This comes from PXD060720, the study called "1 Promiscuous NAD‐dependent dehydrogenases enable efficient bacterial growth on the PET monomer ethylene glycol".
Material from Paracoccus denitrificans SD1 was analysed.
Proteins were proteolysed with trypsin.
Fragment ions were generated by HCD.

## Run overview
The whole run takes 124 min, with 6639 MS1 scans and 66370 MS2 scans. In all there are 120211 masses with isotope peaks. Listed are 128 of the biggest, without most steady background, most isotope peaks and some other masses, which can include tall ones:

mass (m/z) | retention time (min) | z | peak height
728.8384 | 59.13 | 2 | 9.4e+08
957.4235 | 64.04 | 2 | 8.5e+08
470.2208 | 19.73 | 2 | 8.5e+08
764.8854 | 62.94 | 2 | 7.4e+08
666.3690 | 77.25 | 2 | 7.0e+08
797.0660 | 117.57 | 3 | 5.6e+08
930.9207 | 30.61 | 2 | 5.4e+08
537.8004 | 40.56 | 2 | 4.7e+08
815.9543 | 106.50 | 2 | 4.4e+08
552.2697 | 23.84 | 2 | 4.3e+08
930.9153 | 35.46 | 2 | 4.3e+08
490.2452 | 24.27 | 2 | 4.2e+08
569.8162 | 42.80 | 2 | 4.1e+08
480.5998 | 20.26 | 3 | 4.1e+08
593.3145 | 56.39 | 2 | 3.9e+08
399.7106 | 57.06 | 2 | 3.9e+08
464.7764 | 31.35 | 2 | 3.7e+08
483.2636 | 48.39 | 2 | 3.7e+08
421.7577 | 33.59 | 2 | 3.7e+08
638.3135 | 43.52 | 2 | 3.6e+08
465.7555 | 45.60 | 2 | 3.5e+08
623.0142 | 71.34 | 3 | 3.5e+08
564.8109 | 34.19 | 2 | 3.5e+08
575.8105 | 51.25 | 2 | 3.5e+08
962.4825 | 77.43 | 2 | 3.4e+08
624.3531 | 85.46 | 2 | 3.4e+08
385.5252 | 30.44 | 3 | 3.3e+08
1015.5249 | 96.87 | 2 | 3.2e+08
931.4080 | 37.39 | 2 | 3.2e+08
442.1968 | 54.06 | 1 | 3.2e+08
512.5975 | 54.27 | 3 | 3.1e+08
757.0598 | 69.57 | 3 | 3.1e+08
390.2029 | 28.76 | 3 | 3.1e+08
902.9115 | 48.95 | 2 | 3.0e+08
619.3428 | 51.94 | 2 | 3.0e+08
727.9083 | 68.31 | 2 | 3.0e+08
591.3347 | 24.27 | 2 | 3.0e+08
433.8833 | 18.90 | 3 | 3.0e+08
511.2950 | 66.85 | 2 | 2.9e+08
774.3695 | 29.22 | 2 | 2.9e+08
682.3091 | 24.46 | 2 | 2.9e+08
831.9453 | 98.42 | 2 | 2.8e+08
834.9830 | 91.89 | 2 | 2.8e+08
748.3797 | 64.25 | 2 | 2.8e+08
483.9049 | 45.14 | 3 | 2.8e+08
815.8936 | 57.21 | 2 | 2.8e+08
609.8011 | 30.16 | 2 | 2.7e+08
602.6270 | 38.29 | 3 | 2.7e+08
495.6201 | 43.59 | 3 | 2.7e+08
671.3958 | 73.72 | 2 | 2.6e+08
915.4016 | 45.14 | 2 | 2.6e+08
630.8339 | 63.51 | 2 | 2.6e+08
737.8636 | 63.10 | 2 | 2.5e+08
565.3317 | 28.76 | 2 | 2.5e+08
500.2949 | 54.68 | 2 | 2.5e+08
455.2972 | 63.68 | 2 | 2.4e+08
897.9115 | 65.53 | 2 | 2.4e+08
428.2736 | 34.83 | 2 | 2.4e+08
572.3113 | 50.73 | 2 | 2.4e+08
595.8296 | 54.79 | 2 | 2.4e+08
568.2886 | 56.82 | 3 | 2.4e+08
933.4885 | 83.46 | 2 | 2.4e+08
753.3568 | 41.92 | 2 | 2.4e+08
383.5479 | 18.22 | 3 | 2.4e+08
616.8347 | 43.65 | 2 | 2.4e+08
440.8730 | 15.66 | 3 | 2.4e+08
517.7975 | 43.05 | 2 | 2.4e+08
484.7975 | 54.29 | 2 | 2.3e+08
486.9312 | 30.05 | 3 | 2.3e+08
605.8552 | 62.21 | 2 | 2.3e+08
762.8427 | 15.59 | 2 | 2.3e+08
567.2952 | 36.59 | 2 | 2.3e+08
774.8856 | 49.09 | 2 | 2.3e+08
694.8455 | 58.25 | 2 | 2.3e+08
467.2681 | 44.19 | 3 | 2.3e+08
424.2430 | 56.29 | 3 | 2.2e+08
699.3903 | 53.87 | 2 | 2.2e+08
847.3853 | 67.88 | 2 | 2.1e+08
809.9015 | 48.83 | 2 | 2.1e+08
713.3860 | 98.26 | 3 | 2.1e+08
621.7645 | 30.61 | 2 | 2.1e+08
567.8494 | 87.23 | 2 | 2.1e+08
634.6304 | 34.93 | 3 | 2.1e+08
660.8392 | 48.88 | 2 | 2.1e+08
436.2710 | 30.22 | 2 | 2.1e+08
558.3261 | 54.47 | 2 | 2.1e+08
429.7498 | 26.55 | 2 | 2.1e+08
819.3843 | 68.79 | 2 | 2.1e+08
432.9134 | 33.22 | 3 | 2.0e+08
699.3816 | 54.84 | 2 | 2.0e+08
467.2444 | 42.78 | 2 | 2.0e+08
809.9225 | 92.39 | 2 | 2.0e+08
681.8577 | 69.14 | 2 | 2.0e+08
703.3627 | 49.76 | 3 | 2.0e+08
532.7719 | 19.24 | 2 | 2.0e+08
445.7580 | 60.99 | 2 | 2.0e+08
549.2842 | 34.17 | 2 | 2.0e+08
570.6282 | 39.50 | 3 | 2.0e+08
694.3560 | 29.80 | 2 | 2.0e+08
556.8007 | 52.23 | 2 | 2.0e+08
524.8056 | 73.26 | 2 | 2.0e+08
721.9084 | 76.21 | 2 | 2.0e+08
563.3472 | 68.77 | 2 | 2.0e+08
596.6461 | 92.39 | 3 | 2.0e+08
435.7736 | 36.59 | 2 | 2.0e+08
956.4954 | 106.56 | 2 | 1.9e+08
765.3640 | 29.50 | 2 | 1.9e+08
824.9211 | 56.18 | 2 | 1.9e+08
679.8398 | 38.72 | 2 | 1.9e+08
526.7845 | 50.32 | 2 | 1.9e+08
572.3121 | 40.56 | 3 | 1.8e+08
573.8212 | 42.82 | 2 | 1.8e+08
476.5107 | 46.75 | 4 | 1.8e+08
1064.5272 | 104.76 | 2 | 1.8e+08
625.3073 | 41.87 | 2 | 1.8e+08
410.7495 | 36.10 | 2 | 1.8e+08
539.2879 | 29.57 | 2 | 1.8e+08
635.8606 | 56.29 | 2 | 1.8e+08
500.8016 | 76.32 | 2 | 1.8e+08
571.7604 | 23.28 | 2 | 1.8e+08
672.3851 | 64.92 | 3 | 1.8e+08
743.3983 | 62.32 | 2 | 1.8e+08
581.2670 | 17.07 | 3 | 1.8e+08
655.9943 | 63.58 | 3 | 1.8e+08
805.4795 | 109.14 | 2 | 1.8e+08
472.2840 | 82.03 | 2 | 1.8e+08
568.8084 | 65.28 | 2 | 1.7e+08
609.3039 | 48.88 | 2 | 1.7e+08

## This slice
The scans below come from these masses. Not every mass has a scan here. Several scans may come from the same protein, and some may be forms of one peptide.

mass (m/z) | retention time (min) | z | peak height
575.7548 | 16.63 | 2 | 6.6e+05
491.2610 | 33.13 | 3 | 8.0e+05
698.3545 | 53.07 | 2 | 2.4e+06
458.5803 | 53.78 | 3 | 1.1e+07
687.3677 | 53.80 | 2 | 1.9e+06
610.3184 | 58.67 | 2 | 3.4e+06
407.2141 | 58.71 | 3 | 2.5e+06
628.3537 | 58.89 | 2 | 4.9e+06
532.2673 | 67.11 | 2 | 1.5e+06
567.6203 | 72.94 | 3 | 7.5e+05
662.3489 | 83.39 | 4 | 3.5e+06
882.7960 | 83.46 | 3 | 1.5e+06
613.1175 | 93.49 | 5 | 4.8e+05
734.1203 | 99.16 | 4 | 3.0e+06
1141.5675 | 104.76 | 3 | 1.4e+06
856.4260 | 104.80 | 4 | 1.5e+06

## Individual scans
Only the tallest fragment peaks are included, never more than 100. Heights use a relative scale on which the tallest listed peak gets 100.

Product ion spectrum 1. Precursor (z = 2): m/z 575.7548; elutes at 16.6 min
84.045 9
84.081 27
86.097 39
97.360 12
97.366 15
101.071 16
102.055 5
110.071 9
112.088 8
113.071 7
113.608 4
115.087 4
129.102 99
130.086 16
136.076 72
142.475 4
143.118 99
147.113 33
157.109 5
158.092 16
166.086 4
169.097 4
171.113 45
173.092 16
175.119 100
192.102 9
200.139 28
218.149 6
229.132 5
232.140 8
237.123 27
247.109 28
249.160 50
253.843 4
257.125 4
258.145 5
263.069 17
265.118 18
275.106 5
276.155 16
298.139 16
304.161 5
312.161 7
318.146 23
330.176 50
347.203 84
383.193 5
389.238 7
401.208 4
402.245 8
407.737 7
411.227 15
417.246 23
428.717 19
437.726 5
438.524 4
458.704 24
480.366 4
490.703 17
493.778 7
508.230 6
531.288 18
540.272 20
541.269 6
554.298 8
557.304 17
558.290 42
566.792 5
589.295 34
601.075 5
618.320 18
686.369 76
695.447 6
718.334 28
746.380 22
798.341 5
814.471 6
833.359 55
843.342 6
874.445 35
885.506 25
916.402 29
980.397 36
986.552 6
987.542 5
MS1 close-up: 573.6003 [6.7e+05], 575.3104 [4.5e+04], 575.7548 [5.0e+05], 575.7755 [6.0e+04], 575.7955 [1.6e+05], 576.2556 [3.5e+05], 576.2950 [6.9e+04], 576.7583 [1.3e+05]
Sequence: AVM(+15.99)DEGDLER (secure, 99%)
Protein: UDP-N-acetylmuramate--L-alanine ligase (murC, A1BAL4)
Peak annotations:
175.119 y(1)
143.118 a(2)
833.359 y(7)
171.113 b(2)
86.097 immonium L/I
980.397 y(8)
589.295 y(5)
916.402 y(8)-CH4SO
718.334 y(6)
458.704 y(8)-CH4SO 2+
318.146 b(3)
417.246 y(3)
490.703 y(8) 2+
158.092 y(1)-NH3
84.045 immonium E-H2O
112.088 immonium R-NH3
102.055 immonium E
157.109 y(1)-H2O
304.161 y(2)
Probably mixed in: YIQQSEAVGR/2 at m/z 575.80, with y(2) 232.140, y(4) 402.245, y(5) 531.288, y(6) 618.320, y(7) 746.380

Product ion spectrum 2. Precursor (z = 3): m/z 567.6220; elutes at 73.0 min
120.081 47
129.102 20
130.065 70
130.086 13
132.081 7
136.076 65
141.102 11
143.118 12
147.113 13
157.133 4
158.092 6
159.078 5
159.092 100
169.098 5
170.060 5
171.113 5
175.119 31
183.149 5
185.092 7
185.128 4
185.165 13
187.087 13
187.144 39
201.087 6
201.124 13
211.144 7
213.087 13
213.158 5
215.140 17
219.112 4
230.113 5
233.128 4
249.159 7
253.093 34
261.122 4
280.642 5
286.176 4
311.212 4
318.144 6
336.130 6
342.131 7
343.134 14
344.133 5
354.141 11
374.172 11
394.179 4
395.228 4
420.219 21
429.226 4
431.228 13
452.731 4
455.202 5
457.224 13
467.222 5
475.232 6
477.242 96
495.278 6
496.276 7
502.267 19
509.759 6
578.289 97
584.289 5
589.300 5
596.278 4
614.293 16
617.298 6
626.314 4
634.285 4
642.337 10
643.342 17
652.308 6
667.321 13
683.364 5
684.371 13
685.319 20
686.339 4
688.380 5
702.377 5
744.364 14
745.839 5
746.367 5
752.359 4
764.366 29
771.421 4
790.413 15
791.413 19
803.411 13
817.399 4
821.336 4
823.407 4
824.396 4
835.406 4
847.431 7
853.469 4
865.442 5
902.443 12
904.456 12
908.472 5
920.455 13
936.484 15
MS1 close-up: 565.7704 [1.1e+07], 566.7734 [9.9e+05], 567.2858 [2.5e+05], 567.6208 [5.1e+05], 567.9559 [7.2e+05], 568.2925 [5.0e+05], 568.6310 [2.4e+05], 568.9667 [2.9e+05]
Sequence: no confident match

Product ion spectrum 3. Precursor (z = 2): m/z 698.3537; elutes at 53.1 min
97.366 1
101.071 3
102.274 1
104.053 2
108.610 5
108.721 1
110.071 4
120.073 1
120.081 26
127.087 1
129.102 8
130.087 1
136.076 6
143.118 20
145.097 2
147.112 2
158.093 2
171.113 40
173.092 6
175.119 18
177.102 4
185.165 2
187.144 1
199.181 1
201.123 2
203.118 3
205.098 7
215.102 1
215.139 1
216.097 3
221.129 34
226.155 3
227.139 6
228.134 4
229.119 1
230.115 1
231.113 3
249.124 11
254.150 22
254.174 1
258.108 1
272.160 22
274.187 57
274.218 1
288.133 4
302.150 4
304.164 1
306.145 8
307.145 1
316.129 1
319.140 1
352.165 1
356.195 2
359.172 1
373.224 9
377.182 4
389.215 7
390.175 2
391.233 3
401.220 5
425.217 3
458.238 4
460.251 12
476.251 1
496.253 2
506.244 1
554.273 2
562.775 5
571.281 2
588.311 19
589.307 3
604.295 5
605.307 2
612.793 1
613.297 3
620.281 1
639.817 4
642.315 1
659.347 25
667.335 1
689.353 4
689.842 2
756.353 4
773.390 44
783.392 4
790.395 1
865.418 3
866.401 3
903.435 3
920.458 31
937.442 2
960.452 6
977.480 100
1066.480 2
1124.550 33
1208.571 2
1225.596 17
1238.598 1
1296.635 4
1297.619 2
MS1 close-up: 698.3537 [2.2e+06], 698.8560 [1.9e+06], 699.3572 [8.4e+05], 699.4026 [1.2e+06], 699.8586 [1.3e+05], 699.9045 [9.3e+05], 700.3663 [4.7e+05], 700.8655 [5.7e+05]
Sequence: VATFGFNAQADVR (secure, 99%)
Protein: UDP-N-acetylmuramate--L-alanine ligase (murC, A1BAL4)
Peak annotations:
977.480 y(9)
274.187 y(2)
773.390 y(7)
171.113 b(2)
221.129 int TF-CO
1124.550 y(10)
920.458 y(8)
120.081 immonium F
659.347 y(6)
272.160 b(3)
254.150 b(3)-H2O
143.118 a(2)
588.311 y(5)
175.119 y(1)
1225.596 y(11)
460.251 y(4)
249.124 int TF
306.145 int TFG
389.215 y(3)
205.098 int FG
960.452 y(9)-NH3
173.092 int AT
604.295 y(11)-H2O 2+
562.775 y(10) 2+
401.220 b(4)-H2O
639.817 y(12)-H2O 2+
1296.635 y(12)
288.133 int TFG-H2O
689.353 precursor-H2O 2+
458.238 b(5)-H2O
377.182 int ATFG
177.102 int FG-CO
613.297 y(11) 2+
231.113 int TF-H2O
903.435 y(8)-NH3
101.071 immonium Q
689.842 precursor-NH3 2+
390.175 int GFNA
571.281 y(5)-NH3
605.307 b(6)-H2O
158.093 y(1)-NH3
1208.571 y(11)-NH3
145.097 int AT-CO
476.251 b(5)
790.395 b(8)-H2O
319.140 int GFN
352.165 int FGF
642.315 y(6)-NH3
215.102 int DV

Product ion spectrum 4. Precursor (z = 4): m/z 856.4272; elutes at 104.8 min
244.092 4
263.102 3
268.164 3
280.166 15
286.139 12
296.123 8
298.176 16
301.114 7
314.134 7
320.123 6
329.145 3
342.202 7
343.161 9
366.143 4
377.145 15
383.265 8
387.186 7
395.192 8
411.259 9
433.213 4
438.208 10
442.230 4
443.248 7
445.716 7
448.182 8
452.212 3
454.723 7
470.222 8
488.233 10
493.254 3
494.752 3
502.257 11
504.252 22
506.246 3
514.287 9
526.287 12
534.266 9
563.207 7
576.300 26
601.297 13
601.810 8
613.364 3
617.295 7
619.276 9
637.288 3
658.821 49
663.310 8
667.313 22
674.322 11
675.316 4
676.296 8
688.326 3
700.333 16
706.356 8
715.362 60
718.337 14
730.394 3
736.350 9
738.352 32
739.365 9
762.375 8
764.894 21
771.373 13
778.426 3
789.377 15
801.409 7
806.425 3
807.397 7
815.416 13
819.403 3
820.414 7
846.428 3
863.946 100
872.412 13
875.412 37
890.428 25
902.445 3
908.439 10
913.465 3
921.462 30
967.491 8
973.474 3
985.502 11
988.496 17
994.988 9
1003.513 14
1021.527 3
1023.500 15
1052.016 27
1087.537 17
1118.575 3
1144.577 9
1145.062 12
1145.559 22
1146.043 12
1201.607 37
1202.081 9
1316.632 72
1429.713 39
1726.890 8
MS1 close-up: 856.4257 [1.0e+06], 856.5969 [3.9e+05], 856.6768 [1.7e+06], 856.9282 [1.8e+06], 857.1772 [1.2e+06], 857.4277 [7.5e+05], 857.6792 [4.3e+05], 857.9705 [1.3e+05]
Sequence: TTTTTMVATLLDAGGFDPTVIN(+0.98)GGVIHAYGSNAR (secure, 99%)
Protein: UDP-N-acetylmuramate--L-alanine ligase (murC, A1BAL4)
Peak annotations:
863.946 y(17) 2+
1316.632 y(13)
715.362 y(14) 2+
658.821 y(13) 2+
1429.713 y(14)
875.412 y(8)
1201.607 y(12)
738.352 y(7)
921.462 y(18) 2+
1052.016 y(21) 2+
576.300 y(17) 3+
890.428 b(9)-H2O
1145.559 y(23) 2+ isotope
667.313 y(6)
504.252 y(5)
764.894 y(15) 2+
988.496 y(9)
1087.537 y(22) 2+
298.176 int PTV
280.166 int PTV-H2O
377.145 int GGFD
789.377 b(8)-H2O
1023.500 y(20) 2+
718.337 b(7)-H2O
1003.513 b(10)-H2O
815.416 y(16) 2+
601.297 y(12) 2+
526.287 int PTVIN(+0.98)
1145.062 y(23) 2+
286.139 b(3)-H2O
488.233 b(5)-H2O
908.439 b(9)
438.208 y(8) 2+
343.161 int IN(+0.98)GG
1144.577 y(11)
736.350 b(7)
994.988 y(19) 2+
619.276 b(6)-H2O
411.259 int PTVI
706.356 y(14)-H2O 2+
1726.890 y(17)
296.123 int DPT-H2O
301.114 int DAGG
342.202 int LLD
387.186 b(4)-H2O
807.397 b(8)
801.409 y(24) 3+
314.134 int DPT
443.248 int TLLD
320.123 int GFD
244.092 int DAG
433.213 int TTMV
329.145 int N(+0.98)GGV
263.102 int FD
806.425 y(16)-H2O 2+
494.752 y(9) 2+
506.246 b(5)
1021.527 b(10)
637.288 b(6)

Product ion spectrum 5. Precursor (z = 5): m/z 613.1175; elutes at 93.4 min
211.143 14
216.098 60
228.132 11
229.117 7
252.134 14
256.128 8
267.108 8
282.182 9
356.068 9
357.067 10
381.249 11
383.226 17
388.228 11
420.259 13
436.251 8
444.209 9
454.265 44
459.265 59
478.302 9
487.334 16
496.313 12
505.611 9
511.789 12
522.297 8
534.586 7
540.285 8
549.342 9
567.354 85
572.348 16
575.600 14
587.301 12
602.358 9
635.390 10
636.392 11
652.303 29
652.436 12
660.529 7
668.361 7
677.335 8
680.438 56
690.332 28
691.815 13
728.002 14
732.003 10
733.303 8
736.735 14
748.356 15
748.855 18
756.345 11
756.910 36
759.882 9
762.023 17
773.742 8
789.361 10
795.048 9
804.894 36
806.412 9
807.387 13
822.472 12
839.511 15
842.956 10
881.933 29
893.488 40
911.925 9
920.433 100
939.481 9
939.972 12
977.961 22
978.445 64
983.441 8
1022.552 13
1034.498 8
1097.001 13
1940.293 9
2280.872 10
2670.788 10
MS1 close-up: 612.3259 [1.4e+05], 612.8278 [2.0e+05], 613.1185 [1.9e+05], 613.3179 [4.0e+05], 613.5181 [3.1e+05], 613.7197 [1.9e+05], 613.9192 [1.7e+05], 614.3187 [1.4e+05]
Sequence: LPATIAIVTNIDPEHMEHWGSFDALRK (secure, 99%)
Protein: UDP-N-acetylmuramate--L-alanine ligase (murC, A1BAL4)
Peak annotations:
920.433 y(15) 2+
567.354 b(6)
680.438 b(7)
454.265 int PATIA
893.488 y(8)
652.303 y(16) 3+
977.961 y(16) 2+
383.226 b(4)
487.334 y(4)
728.002 y(18) 3+
211.143 b(2)
807.387 y(13) 2+
496.313 b(5)
652.436 a(7)
549.342 b(6)-H2O
478.302 b(5)-H2O
282.182 b(3)
911.925 y(15)-NH3 2+
444.209 int TNID
602.358 y(5)
1034.498 y(17) 2+
540.285 y(9) 2+

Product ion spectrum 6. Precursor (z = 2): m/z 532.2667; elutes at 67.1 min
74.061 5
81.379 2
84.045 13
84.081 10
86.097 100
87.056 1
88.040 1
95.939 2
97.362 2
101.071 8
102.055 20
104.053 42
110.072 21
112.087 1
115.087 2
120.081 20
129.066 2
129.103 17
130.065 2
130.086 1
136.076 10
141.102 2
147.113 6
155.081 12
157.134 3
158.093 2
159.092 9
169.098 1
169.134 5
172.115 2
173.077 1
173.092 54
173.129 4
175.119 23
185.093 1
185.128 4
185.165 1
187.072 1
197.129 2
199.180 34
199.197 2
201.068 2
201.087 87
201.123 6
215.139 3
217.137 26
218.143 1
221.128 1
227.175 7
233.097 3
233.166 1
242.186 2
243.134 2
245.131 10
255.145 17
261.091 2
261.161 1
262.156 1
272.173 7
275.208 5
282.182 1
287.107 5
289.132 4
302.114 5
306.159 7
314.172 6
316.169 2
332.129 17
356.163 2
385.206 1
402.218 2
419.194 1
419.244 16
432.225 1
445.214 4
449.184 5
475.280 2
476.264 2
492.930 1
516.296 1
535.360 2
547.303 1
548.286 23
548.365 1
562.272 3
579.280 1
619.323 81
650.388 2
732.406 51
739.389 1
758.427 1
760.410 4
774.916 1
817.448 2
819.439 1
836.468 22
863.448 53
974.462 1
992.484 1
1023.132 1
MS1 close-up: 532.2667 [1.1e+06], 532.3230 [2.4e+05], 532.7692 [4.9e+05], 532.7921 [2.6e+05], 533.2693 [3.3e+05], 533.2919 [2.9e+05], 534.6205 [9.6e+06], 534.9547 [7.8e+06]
Sequence: AEMLAELMR (secure, 99%)
Protein: UDP-N-acetylmuramate--L-alanine ligase (murC, A1BAL4)
Peak annotations:
86.097 immonium L/I
201.087 b(2)
619.323 y(5)
173.092 a(2)
863.448 y(7)
732.406 y(6)
104.053 immonium M
217.137 int ML-CO
175.119 y(1)
548.286 y(4)
102.055 immonium E
332.129 b(3)
419.244 y(3)
84.045 immonium E-H2O
245.131 int ML
306.159 y(2)
314.172 int LAE
445.214 b(4)
289.132 y(2)-NH3
185.128 int LA
233.097 int EM-CO
157.134 int LA-CO
215.139 int EL-CO
402.218 y(3)-NH3
316.169 int MLA
243.134 int EL
261.091 int EM
158.093 y(1)-NH3
112.087 immonium R-NH3
992.484 y(8)
432.225 y(7) 2+

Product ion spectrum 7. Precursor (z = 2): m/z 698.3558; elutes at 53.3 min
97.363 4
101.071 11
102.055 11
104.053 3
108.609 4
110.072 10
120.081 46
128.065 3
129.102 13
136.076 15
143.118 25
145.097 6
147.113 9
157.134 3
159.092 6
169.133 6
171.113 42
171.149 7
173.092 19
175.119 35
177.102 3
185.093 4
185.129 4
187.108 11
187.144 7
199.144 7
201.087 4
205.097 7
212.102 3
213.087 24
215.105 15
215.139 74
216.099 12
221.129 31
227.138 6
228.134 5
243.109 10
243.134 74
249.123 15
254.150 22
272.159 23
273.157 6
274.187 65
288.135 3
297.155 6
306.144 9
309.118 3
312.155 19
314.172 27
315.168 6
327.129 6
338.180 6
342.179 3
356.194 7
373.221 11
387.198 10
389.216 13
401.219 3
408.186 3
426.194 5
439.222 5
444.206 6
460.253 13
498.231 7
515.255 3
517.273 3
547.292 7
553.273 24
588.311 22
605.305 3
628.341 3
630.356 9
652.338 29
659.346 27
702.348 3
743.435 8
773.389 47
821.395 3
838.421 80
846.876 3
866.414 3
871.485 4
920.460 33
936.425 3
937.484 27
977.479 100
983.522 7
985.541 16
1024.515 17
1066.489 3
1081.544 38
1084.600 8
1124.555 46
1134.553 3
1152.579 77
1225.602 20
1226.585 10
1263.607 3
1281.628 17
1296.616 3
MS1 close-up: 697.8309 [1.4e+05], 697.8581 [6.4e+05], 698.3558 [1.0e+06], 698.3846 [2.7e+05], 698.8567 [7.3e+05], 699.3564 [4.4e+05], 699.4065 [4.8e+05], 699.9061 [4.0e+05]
Same precursor as scan 3 and at about the same time. The peaks in common include scan 3's y(5), y(6), y(7), y(8), y(9), y(10), y(11) and y(12).
Sequence: VATFGFNAQADVR (secure, 99%)
Protein: UDP-N-acetylmuramate--L-alanine ligase (murC, A1BAL4)
Peak annotations:
977.479 y(9)
274.187 y(2)
773.389 y(7)
120.081 immonium F
1124.555 y(10)
171.113 b(2)
175.119 y(1)
920.460 y(8)
659.346 y(6)
143.118 a(2)
272.159 b(3)
588.311 y(5)
254.150 b(3)-H2O
1225.602 y(11)
389.216 y(3)
460.253 y(4)
101.071 immonium Q
387.198 y(7) 2+
306.144 int TFG
605.305 b(6)-H2O
401.219 b(4)-H2O
1296.616 y(12)
288.135 int TFG-H2O

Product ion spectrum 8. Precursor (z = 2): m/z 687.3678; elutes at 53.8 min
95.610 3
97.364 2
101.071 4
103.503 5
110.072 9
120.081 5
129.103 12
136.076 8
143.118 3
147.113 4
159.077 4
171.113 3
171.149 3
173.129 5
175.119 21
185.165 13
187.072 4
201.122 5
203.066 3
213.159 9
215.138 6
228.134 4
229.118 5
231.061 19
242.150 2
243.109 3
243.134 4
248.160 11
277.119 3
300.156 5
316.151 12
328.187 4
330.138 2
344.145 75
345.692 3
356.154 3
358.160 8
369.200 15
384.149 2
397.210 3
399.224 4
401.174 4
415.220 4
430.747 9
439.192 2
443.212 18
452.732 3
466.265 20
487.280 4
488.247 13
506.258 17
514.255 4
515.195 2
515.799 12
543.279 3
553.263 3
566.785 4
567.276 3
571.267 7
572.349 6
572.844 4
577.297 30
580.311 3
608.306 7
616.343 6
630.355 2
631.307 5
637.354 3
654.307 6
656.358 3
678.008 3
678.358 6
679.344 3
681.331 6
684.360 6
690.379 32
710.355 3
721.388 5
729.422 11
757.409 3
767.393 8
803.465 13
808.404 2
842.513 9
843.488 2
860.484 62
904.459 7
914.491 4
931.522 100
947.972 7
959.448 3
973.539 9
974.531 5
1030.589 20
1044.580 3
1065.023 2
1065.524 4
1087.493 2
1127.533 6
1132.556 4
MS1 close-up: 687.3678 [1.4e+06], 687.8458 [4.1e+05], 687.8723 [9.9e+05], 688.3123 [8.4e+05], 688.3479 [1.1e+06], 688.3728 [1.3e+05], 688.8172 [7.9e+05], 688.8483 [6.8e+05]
Sequence: DDLVAGLIAHGHR (secure, 99%)
Protein: UDP-N-acetylmuramate--L-alanine ligase (murC, A1BAL4)
Peak annotations:
931.522 y(9)
344.145 b(3)
860.484 y(8)
690.379 y(6)
577.297 y(5)
175.119 y(1)
466.265 y(9) 2+
1030.589 y(10)
231.061 b(2)
443.212 b(4)
506.258 y(4)
369.200 y(3)
185.165 int LV-CO
488.247 y(4)-H2O
803.465 y(7)
316.151 a(3)
515.799 y(10) 2+
213.159 int LV
110.072 immonium H
430.747 y(8) 2+
571.267 b(6)
678.358 precursor-H2O 2+
684.360 b(7)
201.122 int DL-CO
229.118 int DL
514.255 b(5)
328.187 int DLV
228.134 int VAG
914.491 y(9)-NH3
415.220 a(4)
399.224 int DLVA
553.263 b(6)-H2O
171.113 int VA
345.692 y(6) 2+
543.279 a(6)
143.118 int VA-CO
203.066 a(2)
656.358 a(7)
242.150 int AGL

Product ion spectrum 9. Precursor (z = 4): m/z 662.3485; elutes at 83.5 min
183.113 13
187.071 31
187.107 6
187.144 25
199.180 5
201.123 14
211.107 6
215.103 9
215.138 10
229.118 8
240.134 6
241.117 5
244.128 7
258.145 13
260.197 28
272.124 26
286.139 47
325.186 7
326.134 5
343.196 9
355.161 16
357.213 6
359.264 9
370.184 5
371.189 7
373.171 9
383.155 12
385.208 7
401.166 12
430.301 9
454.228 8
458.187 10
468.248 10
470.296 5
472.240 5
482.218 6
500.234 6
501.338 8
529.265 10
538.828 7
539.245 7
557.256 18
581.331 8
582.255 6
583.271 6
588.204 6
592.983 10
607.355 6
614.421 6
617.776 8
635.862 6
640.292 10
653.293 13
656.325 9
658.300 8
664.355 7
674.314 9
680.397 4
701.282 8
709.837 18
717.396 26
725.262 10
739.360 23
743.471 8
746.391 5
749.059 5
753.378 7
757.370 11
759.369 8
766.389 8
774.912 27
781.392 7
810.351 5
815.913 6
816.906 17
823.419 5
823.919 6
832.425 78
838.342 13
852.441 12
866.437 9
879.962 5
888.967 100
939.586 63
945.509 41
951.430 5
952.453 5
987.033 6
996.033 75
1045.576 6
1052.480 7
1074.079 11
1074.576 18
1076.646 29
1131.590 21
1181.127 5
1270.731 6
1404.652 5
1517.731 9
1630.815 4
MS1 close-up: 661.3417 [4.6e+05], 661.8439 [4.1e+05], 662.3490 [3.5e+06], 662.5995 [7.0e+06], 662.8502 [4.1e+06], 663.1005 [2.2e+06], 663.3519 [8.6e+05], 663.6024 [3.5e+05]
Sequence: VGEVDGVTIIDDYGHHPVEIAAVLK (secure, 99%)
Protein: UDP-N-acetylmuramate--L-alanine ligase (murC, A1BAL4)
Peak annotations:
888.967 y(16) 2+
832.425 y(15) 2+
996.033 y(18) 2+
939.586 y(9)
286.139 b(3)
945.509 y(17) 2+
187.071 int GE
1076.646 y(10)
260.197 y(2)
774.912 y(14) 2+
717.396 y(13) 2+
272.124 int VDG
187.144 int TI-CO
739.360 b(8)-H2O
1131.590 y(21) 2+
557.256 b(6)
1074.576 y(20) 2+ isotope
201.123 int VT
183.113 int VT-H2O
258.145 a(3)
852.441 b(9)-H2O
401.166 int GEVD
1074.079 y(20) 2+
757.370 b(8)
592.983 y(16) 3+
529.265 a(6)
215.138 int TI
359.264 y(3)
373.171 int DGVT
430.301 y(4)
215.103 int VD
656.325 b(7)
229.118 int EV
501.338 y(5)
581.331 int PVEIAA
743.471 y(7)
766.389 y(14)-NH3 2+
385.208 b(4)
664.355 y(18) 3+
539.245 b(6)-H2O
538.828 y(10) 2+
371.189 int VDGV
357.213 a(4)
187.107 int VD-CO
635.862 y(12) 2+
1045.576 y(19) 2+
987.033 y(18)-H2O 2+
607.355 y(11) 2+
823.919 y(15)-NH3 2+
614.421 y(6)
1270.731 y(12)
482.218 b(5)-H2O
211.107 int EV-H2O
500.234 b(5)
952.453 b(18) 2+
470.296 y(9) 2+
472.240 a(5)
879.962 y(16)-H2O 2+
1181.127 y(22) 2+
823.419 y(15)-H2O 2+

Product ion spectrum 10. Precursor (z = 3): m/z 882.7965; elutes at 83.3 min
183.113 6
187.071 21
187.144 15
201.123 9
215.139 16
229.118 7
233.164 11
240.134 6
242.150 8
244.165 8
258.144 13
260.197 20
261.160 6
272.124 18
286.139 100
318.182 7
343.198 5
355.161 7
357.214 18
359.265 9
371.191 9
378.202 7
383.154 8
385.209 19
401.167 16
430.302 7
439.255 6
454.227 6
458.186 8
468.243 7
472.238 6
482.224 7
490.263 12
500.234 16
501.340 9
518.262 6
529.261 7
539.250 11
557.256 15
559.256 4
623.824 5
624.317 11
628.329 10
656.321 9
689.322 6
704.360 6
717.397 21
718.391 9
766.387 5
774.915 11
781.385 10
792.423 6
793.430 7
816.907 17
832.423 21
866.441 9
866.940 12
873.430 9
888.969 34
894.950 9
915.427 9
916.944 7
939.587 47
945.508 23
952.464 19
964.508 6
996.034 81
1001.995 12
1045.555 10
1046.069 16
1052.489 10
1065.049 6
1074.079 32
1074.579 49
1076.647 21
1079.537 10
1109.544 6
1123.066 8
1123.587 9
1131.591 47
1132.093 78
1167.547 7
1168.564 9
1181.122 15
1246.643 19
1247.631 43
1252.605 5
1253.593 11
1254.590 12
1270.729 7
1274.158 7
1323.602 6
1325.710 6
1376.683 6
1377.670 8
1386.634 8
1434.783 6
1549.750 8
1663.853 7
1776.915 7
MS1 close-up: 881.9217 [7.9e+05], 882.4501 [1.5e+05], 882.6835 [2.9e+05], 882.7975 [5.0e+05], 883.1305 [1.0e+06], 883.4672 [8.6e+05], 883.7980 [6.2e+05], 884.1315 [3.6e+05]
Same neutral mass as scan 9, in a different charge state and at about the same time. Shared peaks include that scan's y(14) 2+, y(15) 2+, y(16) 2+, y(17) 2+, y(18) 2+, y(20) 2+, y(21) 2+ and y(22) 2+.
Sequence: VGEVDGVTIIDDYGHHPVEIAAVLK (secure, 99%)
Protein: UDP-N-acetylmuramate--L-alanine ligase (murC, A1BAL4)
Peak annotations:
286.139 b(3)
996.034 y(18) 2+
1132.093 y(21) 2+ isotope
1074.579 y(20) 2+ isotope
1131.591 y(21) 2+
939.587 y(9)
888.969 y(16) 2+
1074.079 y(20) 2+
945.508 y(17) 2+
717.397 y(13) 2+
1076.647 y(10)
832.423 y(15) 2+
187.071 int GE
260.197 y(2)
385.209 b(4)
952.464 b(18) 2+
357.214 a(4)
272.124 int VDG
215.139 int TI
401.167 int GEVD
500.234 b(5)
187.144 int TI-CO
557.256 b(6)
1181.122 y(22) 2+
258.144 a(3)
774.915 y(14) 2+
539.250 b(6)-H2O
628.329 a(7)
201.123 int VT
359.265 y(3)
371.191 int VDGV
656.321 b(7)
501.340 y(5)
242.150 int AAV
1663.853 y(15)
430.302 y(4)
529.261 a(6)
229.118 int EV
482.224 b(5)-H2O
1274.158 y(24) 2+
1270.729 y(12)
1776.915 y(16)
472.238 a(5)
183.113 int VT-H2O
439.255 int PVEI

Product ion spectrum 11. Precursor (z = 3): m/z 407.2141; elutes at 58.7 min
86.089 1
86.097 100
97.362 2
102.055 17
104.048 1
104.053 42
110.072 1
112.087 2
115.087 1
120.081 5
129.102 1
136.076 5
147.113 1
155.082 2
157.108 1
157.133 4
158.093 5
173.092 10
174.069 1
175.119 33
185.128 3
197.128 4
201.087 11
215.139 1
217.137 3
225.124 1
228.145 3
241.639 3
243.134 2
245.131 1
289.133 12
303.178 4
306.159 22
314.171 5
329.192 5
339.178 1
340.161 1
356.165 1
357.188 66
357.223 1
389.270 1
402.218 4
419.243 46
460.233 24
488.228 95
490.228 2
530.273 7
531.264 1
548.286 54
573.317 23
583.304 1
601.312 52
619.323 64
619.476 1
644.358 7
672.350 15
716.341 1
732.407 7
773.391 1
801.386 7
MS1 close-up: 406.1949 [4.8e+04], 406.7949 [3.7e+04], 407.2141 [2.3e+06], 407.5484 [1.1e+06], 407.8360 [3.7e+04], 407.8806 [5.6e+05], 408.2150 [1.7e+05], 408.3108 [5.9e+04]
Against scan 6, the neutral mass is about 156.10 Da heavier. The peaks in common include scan 6's y(1), y(2), y(3), y(4), y(5) and y(6). Shifted by that mass: scan 6's b(2) to 357.188 (b(3) here), b(3) to 488.228 (b(4) here), b(4) to 601.312 (b(5) here).
Sequence: RAEMLAELMR (secure, 99%)
Protein: UDP-N-acetylmuramate--L-alanine ligase (murC, A1BAL4)
Peak annotations:
86.097 immonium L/I
488.228 b(4)
357.188 b(3)
619.323 y(5)
548.286 y(4)
601.312 b(5)
419.243 y(3)
104.053 immonium M
175.119 y(1)
460.233 a(4)
573.317 a(5)
306.159 y(2)
102.055 immonium E
672.350 b(6)
289.133 y(2)-NH3
201.087 int AE
173.092 int AE-CO
732.407 y(6)
530.273 y(4)-H2O
801.386 b(7)
644.358 a(6)
314.171 int LAE
158.093 y(1)-NH3
329.192 a(3)
402.218 y(3)-NH3
157.133 int LA-CO
185.128 int LA
217.137 int ML-CO
228.145 b(2)
243.134 int EL
112.087 immonium R-NH3
215.139 int EL-CO
583.304 b(5)-H2O
340.161 b(3)-NH3
245.131 int ML
531.264 y(4)-NH3
339.178 b(3)-H2O
225.124 int EL-H2O
157.108 y(1)-H2O

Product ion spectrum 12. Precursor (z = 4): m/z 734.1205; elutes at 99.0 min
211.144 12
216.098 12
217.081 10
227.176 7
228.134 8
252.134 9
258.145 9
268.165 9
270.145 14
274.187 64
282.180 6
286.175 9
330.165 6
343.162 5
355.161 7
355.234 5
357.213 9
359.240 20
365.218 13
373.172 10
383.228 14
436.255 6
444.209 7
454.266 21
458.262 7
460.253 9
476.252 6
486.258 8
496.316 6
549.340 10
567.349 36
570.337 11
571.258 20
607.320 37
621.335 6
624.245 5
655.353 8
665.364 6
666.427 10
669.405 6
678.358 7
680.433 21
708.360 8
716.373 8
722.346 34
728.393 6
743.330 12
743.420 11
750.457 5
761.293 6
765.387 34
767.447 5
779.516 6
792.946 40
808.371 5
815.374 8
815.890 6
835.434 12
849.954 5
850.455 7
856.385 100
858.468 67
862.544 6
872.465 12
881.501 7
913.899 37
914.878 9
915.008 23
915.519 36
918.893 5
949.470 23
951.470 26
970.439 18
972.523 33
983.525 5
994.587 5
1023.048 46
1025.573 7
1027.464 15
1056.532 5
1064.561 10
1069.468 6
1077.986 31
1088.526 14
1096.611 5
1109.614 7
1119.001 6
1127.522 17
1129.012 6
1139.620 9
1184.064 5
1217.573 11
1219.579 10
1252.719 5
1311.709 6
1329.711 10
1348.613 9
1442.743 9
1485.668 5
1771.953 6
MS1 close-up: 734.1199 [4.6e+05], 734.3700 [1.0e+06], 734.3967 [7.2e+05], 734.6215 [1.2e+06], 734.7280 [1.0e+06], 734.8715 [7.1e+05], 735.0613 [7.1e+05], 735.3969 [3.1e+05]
Against scan 5, this peptide measures about 128.10 Da lighter. Recurring here: scan 5's b(2), b(3), b(4), b(5), b(6) and b(7). Shifted by that mass, divided by the ion's charge: that scan's y(4) to 359.240 (y(3) here), y(8) to 765.387 (y(7) here), y(13) 2+ to 743.330 (y(12) 2+ here), y(15) 2+ to 856.385 (y(14) 2+ here), y(16) 2+ to 913.899 (y(15) 2+ here).
Sequence: LPATIAIVTNIDPEHMEHWGSFDALR (secure, 99%)
Protein: UDP-N-acetylmuramate--L-alanine ligase (murC, A1BAL4)
Peak annotations:
856.385 y(14) 2+
913.899 y(15) 2+
567.349 b(6)
765.387 y(7)
1077.986 y(18) 2+
951.470 y(8)
454.266 int PATIA
680.433 b(7)
571.258 y(14) 3+
359.240 y(3)
970.439 y(16) 2+
1127.522 y(19) 2+
1027.464 y(17) 2+
270.145 int PAT
383.228 b(4)
1088.526 y(9)
365.218 b(4)-H2O
743.330 y(12) 2+
211.144 b(2)
1217.573 y(10)
1219.579 y(21) 2+
549.340 b(6)-H2O
252.134 int PAT-H2O
286.175 int ATI
1348.613 y(11)
268.165 int ATI-H2O
357.213 int ATIA
708.360 y(6)
850.455 b(16)-H2O 2+ isotope
444.209 int TNID
1069.468 y(18)-NH3 2+
862.544 b(9)-H2O
1119.001 y(19)-NH3 2+
496.316 b(5)
621.335 y(5)
282.180 b(3)
355.234 a(4)
994.587 b(10)
849.954 b(16)-H2O 2+
1184.064 y(20) 2+
1485.668 y(12)
343.162 int NID
624.245 int PEHME
Probably mixed in: GVTDLMVRPGLINLDFADVR/3 at m/z 734.39, with b(3) 258.145, y(2) 274.187, b(4) 373.172, y(4) 460.253, b(5) 486.258, y(5) 607.320, y(6) 722.346, y(7) 835.434, b(8) 872.465, y(8) 949.470, b(11) 1139.620, y(12) 1329.711

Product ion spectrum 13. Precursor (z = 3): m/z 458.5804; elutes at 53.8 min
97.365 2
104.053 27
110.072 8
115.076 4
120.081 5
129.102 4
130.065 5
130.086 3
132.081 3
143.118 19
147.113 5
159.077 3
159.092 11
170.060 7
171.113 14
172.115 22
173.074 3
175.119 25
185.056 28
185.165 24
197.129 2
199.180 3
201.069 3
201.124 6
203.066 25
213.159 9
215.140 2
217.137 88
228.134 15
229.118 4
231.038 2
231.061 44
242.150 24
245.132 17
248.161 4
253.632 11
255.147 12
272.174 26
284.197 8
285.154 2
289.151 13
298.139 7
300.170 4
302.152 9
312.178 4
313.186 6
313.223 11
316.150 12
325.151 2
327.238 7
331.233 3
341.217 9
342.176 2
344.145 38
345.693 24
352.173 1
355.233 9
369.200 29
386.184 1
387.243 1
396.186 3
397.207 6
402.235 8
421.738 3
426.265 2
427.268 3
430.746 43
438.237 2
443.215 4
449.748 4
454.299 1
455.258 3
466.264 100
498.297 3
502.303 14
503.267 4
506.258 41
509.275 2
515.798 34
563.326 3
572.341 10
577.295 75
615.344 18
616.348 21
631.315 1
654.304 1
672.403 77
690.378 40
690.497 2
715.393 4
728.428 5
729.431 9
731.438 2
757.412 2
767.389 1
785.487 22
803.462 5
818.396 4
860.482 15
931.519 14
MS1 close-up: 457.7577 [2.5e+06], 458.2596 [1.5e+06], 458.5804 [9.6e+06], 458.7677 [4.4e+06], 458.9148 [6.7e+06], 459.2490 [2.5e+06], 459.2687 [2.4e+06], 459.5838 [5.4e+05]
The same neutral mass as scan 8, in a different charge state and at about the same time. Shared peaks include that scan's y(6), y(6) 2+, y(7), y(8), y(8) 2+, y(9), y(9) 2+ and y(10) 2+.
Sequence: DDLVAGLIAHGHR (secure, 99%)
Protein: UDP-N-acetylmuramate--L-alanine ligase (murC, A1BAL4)
Peak annotations:
466.264 y(9) 2+
577.295 y(5)
231.061 b(2)
430.746 y(8) 2+
506.258 y(4)
690.378 y(6)
344.145 b(3)
515.798 y(10) 2+
369.200 y(3)
203.066 a(2)
175.119 y(1)
345.693 y(6) 2+
242.150 int AGL
185.165 int LV-CO
143.118 int VA-CO
860.482 y(8)
228.134 int VAG
931.519 y(9)
171.113 int VA
289.151 y(5) 2+
316.150 a(3)
253.632 y(4) 2+
572.341 y(11) 2+
341.217 int LVAG
355.233 int AGLI
213.159 int LV
402.235 y(7) 2+
110.072 immonium H
284.197 int LVA
201.124 int DL-CO
803.462 y(7)
443.215 b(4)
503.267 b(10) 2+
229.118 int DL
312.178 y(2)
352.173 y(3)-NH3

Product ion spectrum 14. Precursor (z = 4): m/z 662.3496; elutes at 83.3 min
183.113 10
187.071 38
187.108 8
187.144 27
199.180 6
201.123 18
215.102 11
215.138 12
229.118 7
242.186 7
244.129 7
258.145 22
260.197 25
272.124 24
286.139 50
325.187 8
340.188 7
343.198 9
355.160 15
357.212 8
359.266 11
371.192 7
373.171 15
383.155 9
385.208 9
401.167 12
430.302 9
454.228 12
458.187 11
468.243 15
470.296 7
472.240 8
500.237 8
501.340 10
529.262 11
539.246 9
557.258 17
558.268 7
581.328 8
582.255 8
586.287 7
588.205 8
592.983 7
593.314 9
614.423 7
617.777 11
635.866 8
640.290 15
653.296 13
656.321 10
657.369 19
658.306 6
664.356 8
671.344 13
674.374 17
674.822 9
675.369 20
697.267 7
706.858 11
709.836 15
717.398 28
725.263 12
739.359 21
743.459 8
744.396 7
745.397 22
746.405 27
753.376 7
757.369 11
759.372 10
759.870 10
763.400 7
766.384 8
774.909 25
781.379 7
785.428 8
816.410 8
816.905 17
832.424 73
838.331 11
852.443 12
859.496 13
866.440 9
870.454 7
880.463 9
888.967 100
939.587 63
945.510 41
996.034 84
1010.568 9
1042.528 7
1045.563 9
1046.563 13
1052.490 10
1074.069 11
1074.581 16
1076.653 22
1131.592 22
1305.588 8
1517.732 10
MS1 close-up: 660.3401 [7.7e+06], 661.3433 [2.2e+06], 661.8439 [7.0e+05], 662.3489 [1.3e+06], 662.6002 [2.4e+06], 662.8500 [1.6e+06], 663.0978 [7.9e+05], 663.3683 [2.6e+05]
The same neutral mass as scan 10, in a different charge state and at about the same time. The peaks in common include scan 10's y(13) 2+, y(14) 2+, y(15) 2+, y(16) 2+, y(17) 2+, y(18) 2+, y(20) 2+ and y(21) 2+.
Sequence: VGEVDGVTIIDDYGHHPVEIAAVLK (secure, 99%)
Protein: UDP-N-acetylmuramate--L-alanine ligase (murC, A1BAL4)
Peak annotations:
888.967 y(16) 2+
996.034 y(18) 2+
832.424 y(15) 2+
939.587 y(9)
286.139 b(3)
945.510 y(17) 2+
187.071 int GE
717.398 y(13) 2+
187.144 int TI-CO
260.197 y(2)
774.909 y(14) 2+
272.124 int VDG
1131.592 y(21) 2+
1076.653 y(10)
258.145 a(3)
739.359 b(8)-H2O
201.123 int VT
557.258 b(6)
373.171 int DGVT
215.138 int TI
852.443 b(9)-H2O
401.167 int GEVD
359.266 y(3)
1074.069 y(20) 2+
529.262 a(6)
215.102 int VD
757.369 b(8)
656.321 b(7)
501.340 y(5)
183.113 int VT-H2O
593.314 y(16) 3+ isotope
1045.563 y(19) 2+
385.208 b(4)
880.463 y(16)-NH3 2+
430.302 y(4)
539.246 b(6)-H2O
635.866 y(12) 2+
500.237 b(5)
743.459 y(7)
472.240 a(5)
581.328 int PVEIAA
664.356 y(18) 3+
187.108 int VD-CO
357.212 a(4)
470.296 y(9) 2+
229.118 int EV
371.192 int VDGV
592.983 y(16) 3+
242.186 y(2)-H2O
614.423 y(6)
870.454 b(9)
Probably mixed in: LGIPLKEQMILAGIEGAEGAPAEGRK/4 at m/z 662.87, with y(6) 657.369, y(8) 785.428, b(9) 1010.568, y(11) 1042.528

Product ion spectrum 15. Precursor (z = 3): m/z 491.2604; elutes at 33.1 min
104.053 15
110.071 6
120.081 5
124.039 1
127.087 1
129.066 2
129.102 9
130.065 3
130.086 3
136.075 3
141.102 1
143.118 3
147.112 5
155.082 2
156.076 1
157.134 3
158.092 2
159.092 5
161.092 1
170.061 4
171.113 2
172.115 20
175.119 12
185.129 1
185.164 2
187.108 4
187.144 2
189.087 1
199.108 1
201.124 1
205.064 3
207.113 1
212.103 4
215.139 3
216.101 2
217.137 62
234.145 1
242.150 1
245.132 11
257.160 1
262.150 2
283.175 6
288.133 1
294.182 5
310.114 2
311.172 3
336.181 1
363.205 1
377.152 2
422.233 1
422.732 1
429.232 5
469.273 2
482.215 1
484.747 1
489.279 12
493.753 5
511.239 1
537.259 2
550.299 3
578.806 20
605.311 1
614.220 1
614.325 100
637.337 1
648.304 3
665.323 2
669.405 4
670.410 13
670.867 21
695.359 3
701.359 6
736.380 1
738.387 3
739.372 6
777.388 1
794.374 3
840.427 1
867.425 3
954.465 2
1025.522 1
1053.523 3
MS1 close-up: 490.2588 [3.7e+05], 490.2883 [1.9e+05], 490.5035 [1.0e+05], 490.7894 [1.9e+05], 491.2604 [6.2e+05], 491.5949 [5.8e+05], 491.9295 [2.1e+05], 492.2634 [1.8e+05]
Sequence: MIAGIERPDSGAVR (secure, 99%)
Protein: ABC transporter related protein (Pden_4448, A1BAG8)
Peak annotations:
614.325 y(12) 2+
217.137 a(2)
670.867 y(13) 2+
578.806 y(11) 2+
104.053 immonium M
175.119 y(1)
489.279 y(5)
245.132 b(2)
701.359 y(7)
493.753 y(9) 2+
429.232 y(8) 2+
143.118 int GI-CO
157.134 int IA-CO
550.299 y(10) 2+
158.092 y(1)-NH3
129.066 int AG
171.113 int GI
185.129 int IA
242.150 int IAG
840.427 y(8)-NH3
484.747 y(9)-H2O 2+
257.160 y(2)-NH3

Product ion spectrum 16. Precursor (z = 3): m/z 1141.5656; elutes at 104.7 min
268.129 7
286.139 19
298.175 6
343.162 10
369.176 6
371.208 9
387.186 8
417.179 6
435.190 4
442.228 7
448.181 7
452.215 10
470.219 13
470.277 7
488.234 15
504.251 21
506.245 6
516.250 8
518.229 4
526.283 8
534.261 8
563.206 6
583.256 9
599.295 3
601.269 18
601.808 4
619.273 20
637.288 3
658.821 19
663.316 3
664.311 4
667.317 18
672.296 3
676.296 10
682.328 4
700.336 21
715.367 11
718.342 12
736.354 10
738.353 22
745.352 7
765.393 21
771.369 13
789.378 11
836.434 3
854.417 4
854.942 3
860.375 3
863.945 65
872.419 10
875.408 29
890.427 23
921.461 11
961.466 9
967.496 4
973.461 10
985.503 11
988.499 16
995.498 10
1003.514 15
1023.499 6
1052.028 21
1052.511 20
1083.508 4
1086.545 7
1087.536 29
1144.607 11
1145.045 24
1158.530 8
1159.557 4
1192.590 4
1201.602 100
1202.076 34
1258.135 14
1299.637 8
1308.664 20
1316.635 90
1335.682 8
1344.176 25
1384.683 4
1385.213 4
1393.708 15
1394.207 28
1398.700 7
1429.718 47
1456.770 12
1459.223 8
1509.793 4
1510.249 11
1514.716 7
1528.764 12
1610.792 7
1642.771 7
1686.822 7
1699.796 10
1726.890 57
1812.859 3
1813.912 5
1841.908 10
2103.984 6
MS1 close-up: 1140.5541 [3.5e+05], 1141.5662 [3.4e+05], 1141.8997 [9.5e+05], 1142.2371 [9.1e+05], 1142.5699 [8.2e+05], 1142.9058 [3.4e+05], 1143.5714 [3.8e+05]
The same neutral mass as scan 4, at another charge and at about the same time. Shared peaks include scan 4's y(14) 2+, y(17), y(17) 2+, y(18) 2+, y(20) 2+, y(21) 2+, y(22) 2+ and y(23) 2+.
Sequence: TTTTTMVATLLDAGGFDPTVIN(+0.98)GGVIHAYGSNAR (secure, 98%)
Protein: UDP-N-acetylmuramate--L-alanine ligase (murC, A1BAL4)
Peak annotations:
1201.602 y(12)
1316.635 y(13)
863.945 y(17) 2+
1726.890 y(17)
1429.718 y(14)
1087.536 y(22) 2+
875.408 y(8)
1394.207 y(28) 2+ isotope
1344.176 y(27) 2+
1145.045 y(23) 2+
890.427 b(9)-H2O
738.353 y(7)
1052.028 y(21) 2+
504.251 y(5)
619.273 b(6)-H2O
1308.664 y(26) 2+
658.821 y(13) 2+
286.139 b(3)-H2O
667.317 y(6)
988.499 y(9)
488.234 b(5)-H2O
1393.708 y(28) 2+
1003.514 b(10)-H2O
1258.135 y(25) 2+
718.342 b(7)-H2O
1528.764 y(15)
715.367 y(14) 2+
789.378 b(8)-H2O
921.461 y(18) 2+
1841.908 y(18)
343.162 int IN(+0.98)GG
736.354 b(7)
387.186 b(4)-H2O
1335.682 y(27)-NH3 2+
1459.223 y(29) 2+
1299.637 y(26)-H2O 2+
1610.792 y(32) 2+
1023.499 y(20) 2+
417.179 int GFDP
298.175 int PTV
506.245 b(5)
435.190 int TTTM
1192.590 y(24)-H2O 2+
1384.683 y(28)-H2O 2+
1385.213 y(28)-NH3 2+
637.288 b(6)
854.942 y(17)-H2O 2+

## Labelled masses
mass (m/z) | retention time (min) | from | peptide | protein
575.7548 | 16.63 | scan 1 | AVM(+15.99)DEGDLER | murC
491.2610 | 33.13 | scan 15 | MIAGIERPDSGAVR | ABC transporter related protein (A1BAG8)
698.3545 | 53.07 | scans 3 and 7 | VATFGFNAQADVR | murC
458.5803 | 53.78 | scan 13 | DDLVAGLIAHGHR | murC
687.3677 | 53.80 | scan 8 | DDLVAGLIAHGHR | murC
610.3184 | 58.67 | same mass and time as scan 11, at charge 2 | RAEMLAELMR | murC
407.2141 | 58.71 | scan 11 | RAEMLAELMR | murC
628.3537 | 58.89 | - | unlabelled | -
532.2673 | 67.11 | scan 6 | AEMLAELMR | murC
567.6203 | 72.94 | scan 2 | unlabelled | -
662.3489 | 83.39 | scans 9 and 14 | VGEVDGVTIIDDYGHHPVEIAAVLK | murC
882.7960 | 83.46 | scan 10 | VGEVDGVTIIDDYGHHPVEIAAVLK | murC
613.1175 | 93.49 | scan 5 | LPATIAIVTNIDPEHMEHWGSFDALRK | murC
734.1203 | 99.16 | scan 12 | LPATIAIVTNIDPEHMEHWGSFDALR | murC
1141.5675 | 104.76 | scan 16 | TTTTTMVATLLDAGGFDPTVIN(+0.98)GGVIHAYGSNAR | murC
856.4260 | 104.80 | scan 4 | TTTTTMVATLLDAGGFDPTVIN(+0.98)GGVIHAYGSNAR | murC

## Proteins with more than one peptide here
- Scans 1, 3, 4, 5, 6, 7, 8, 9, 10, 11, 12, 13, 14 and 16: 9 peptides of UDP-N-acetylmuramate--L-alanine ligase (murC, A1BAL4). These scans cover residues 100-109, 123-156, 177-203, 239-251, 332-356, 414-426 and 430-439 of its 475 residues.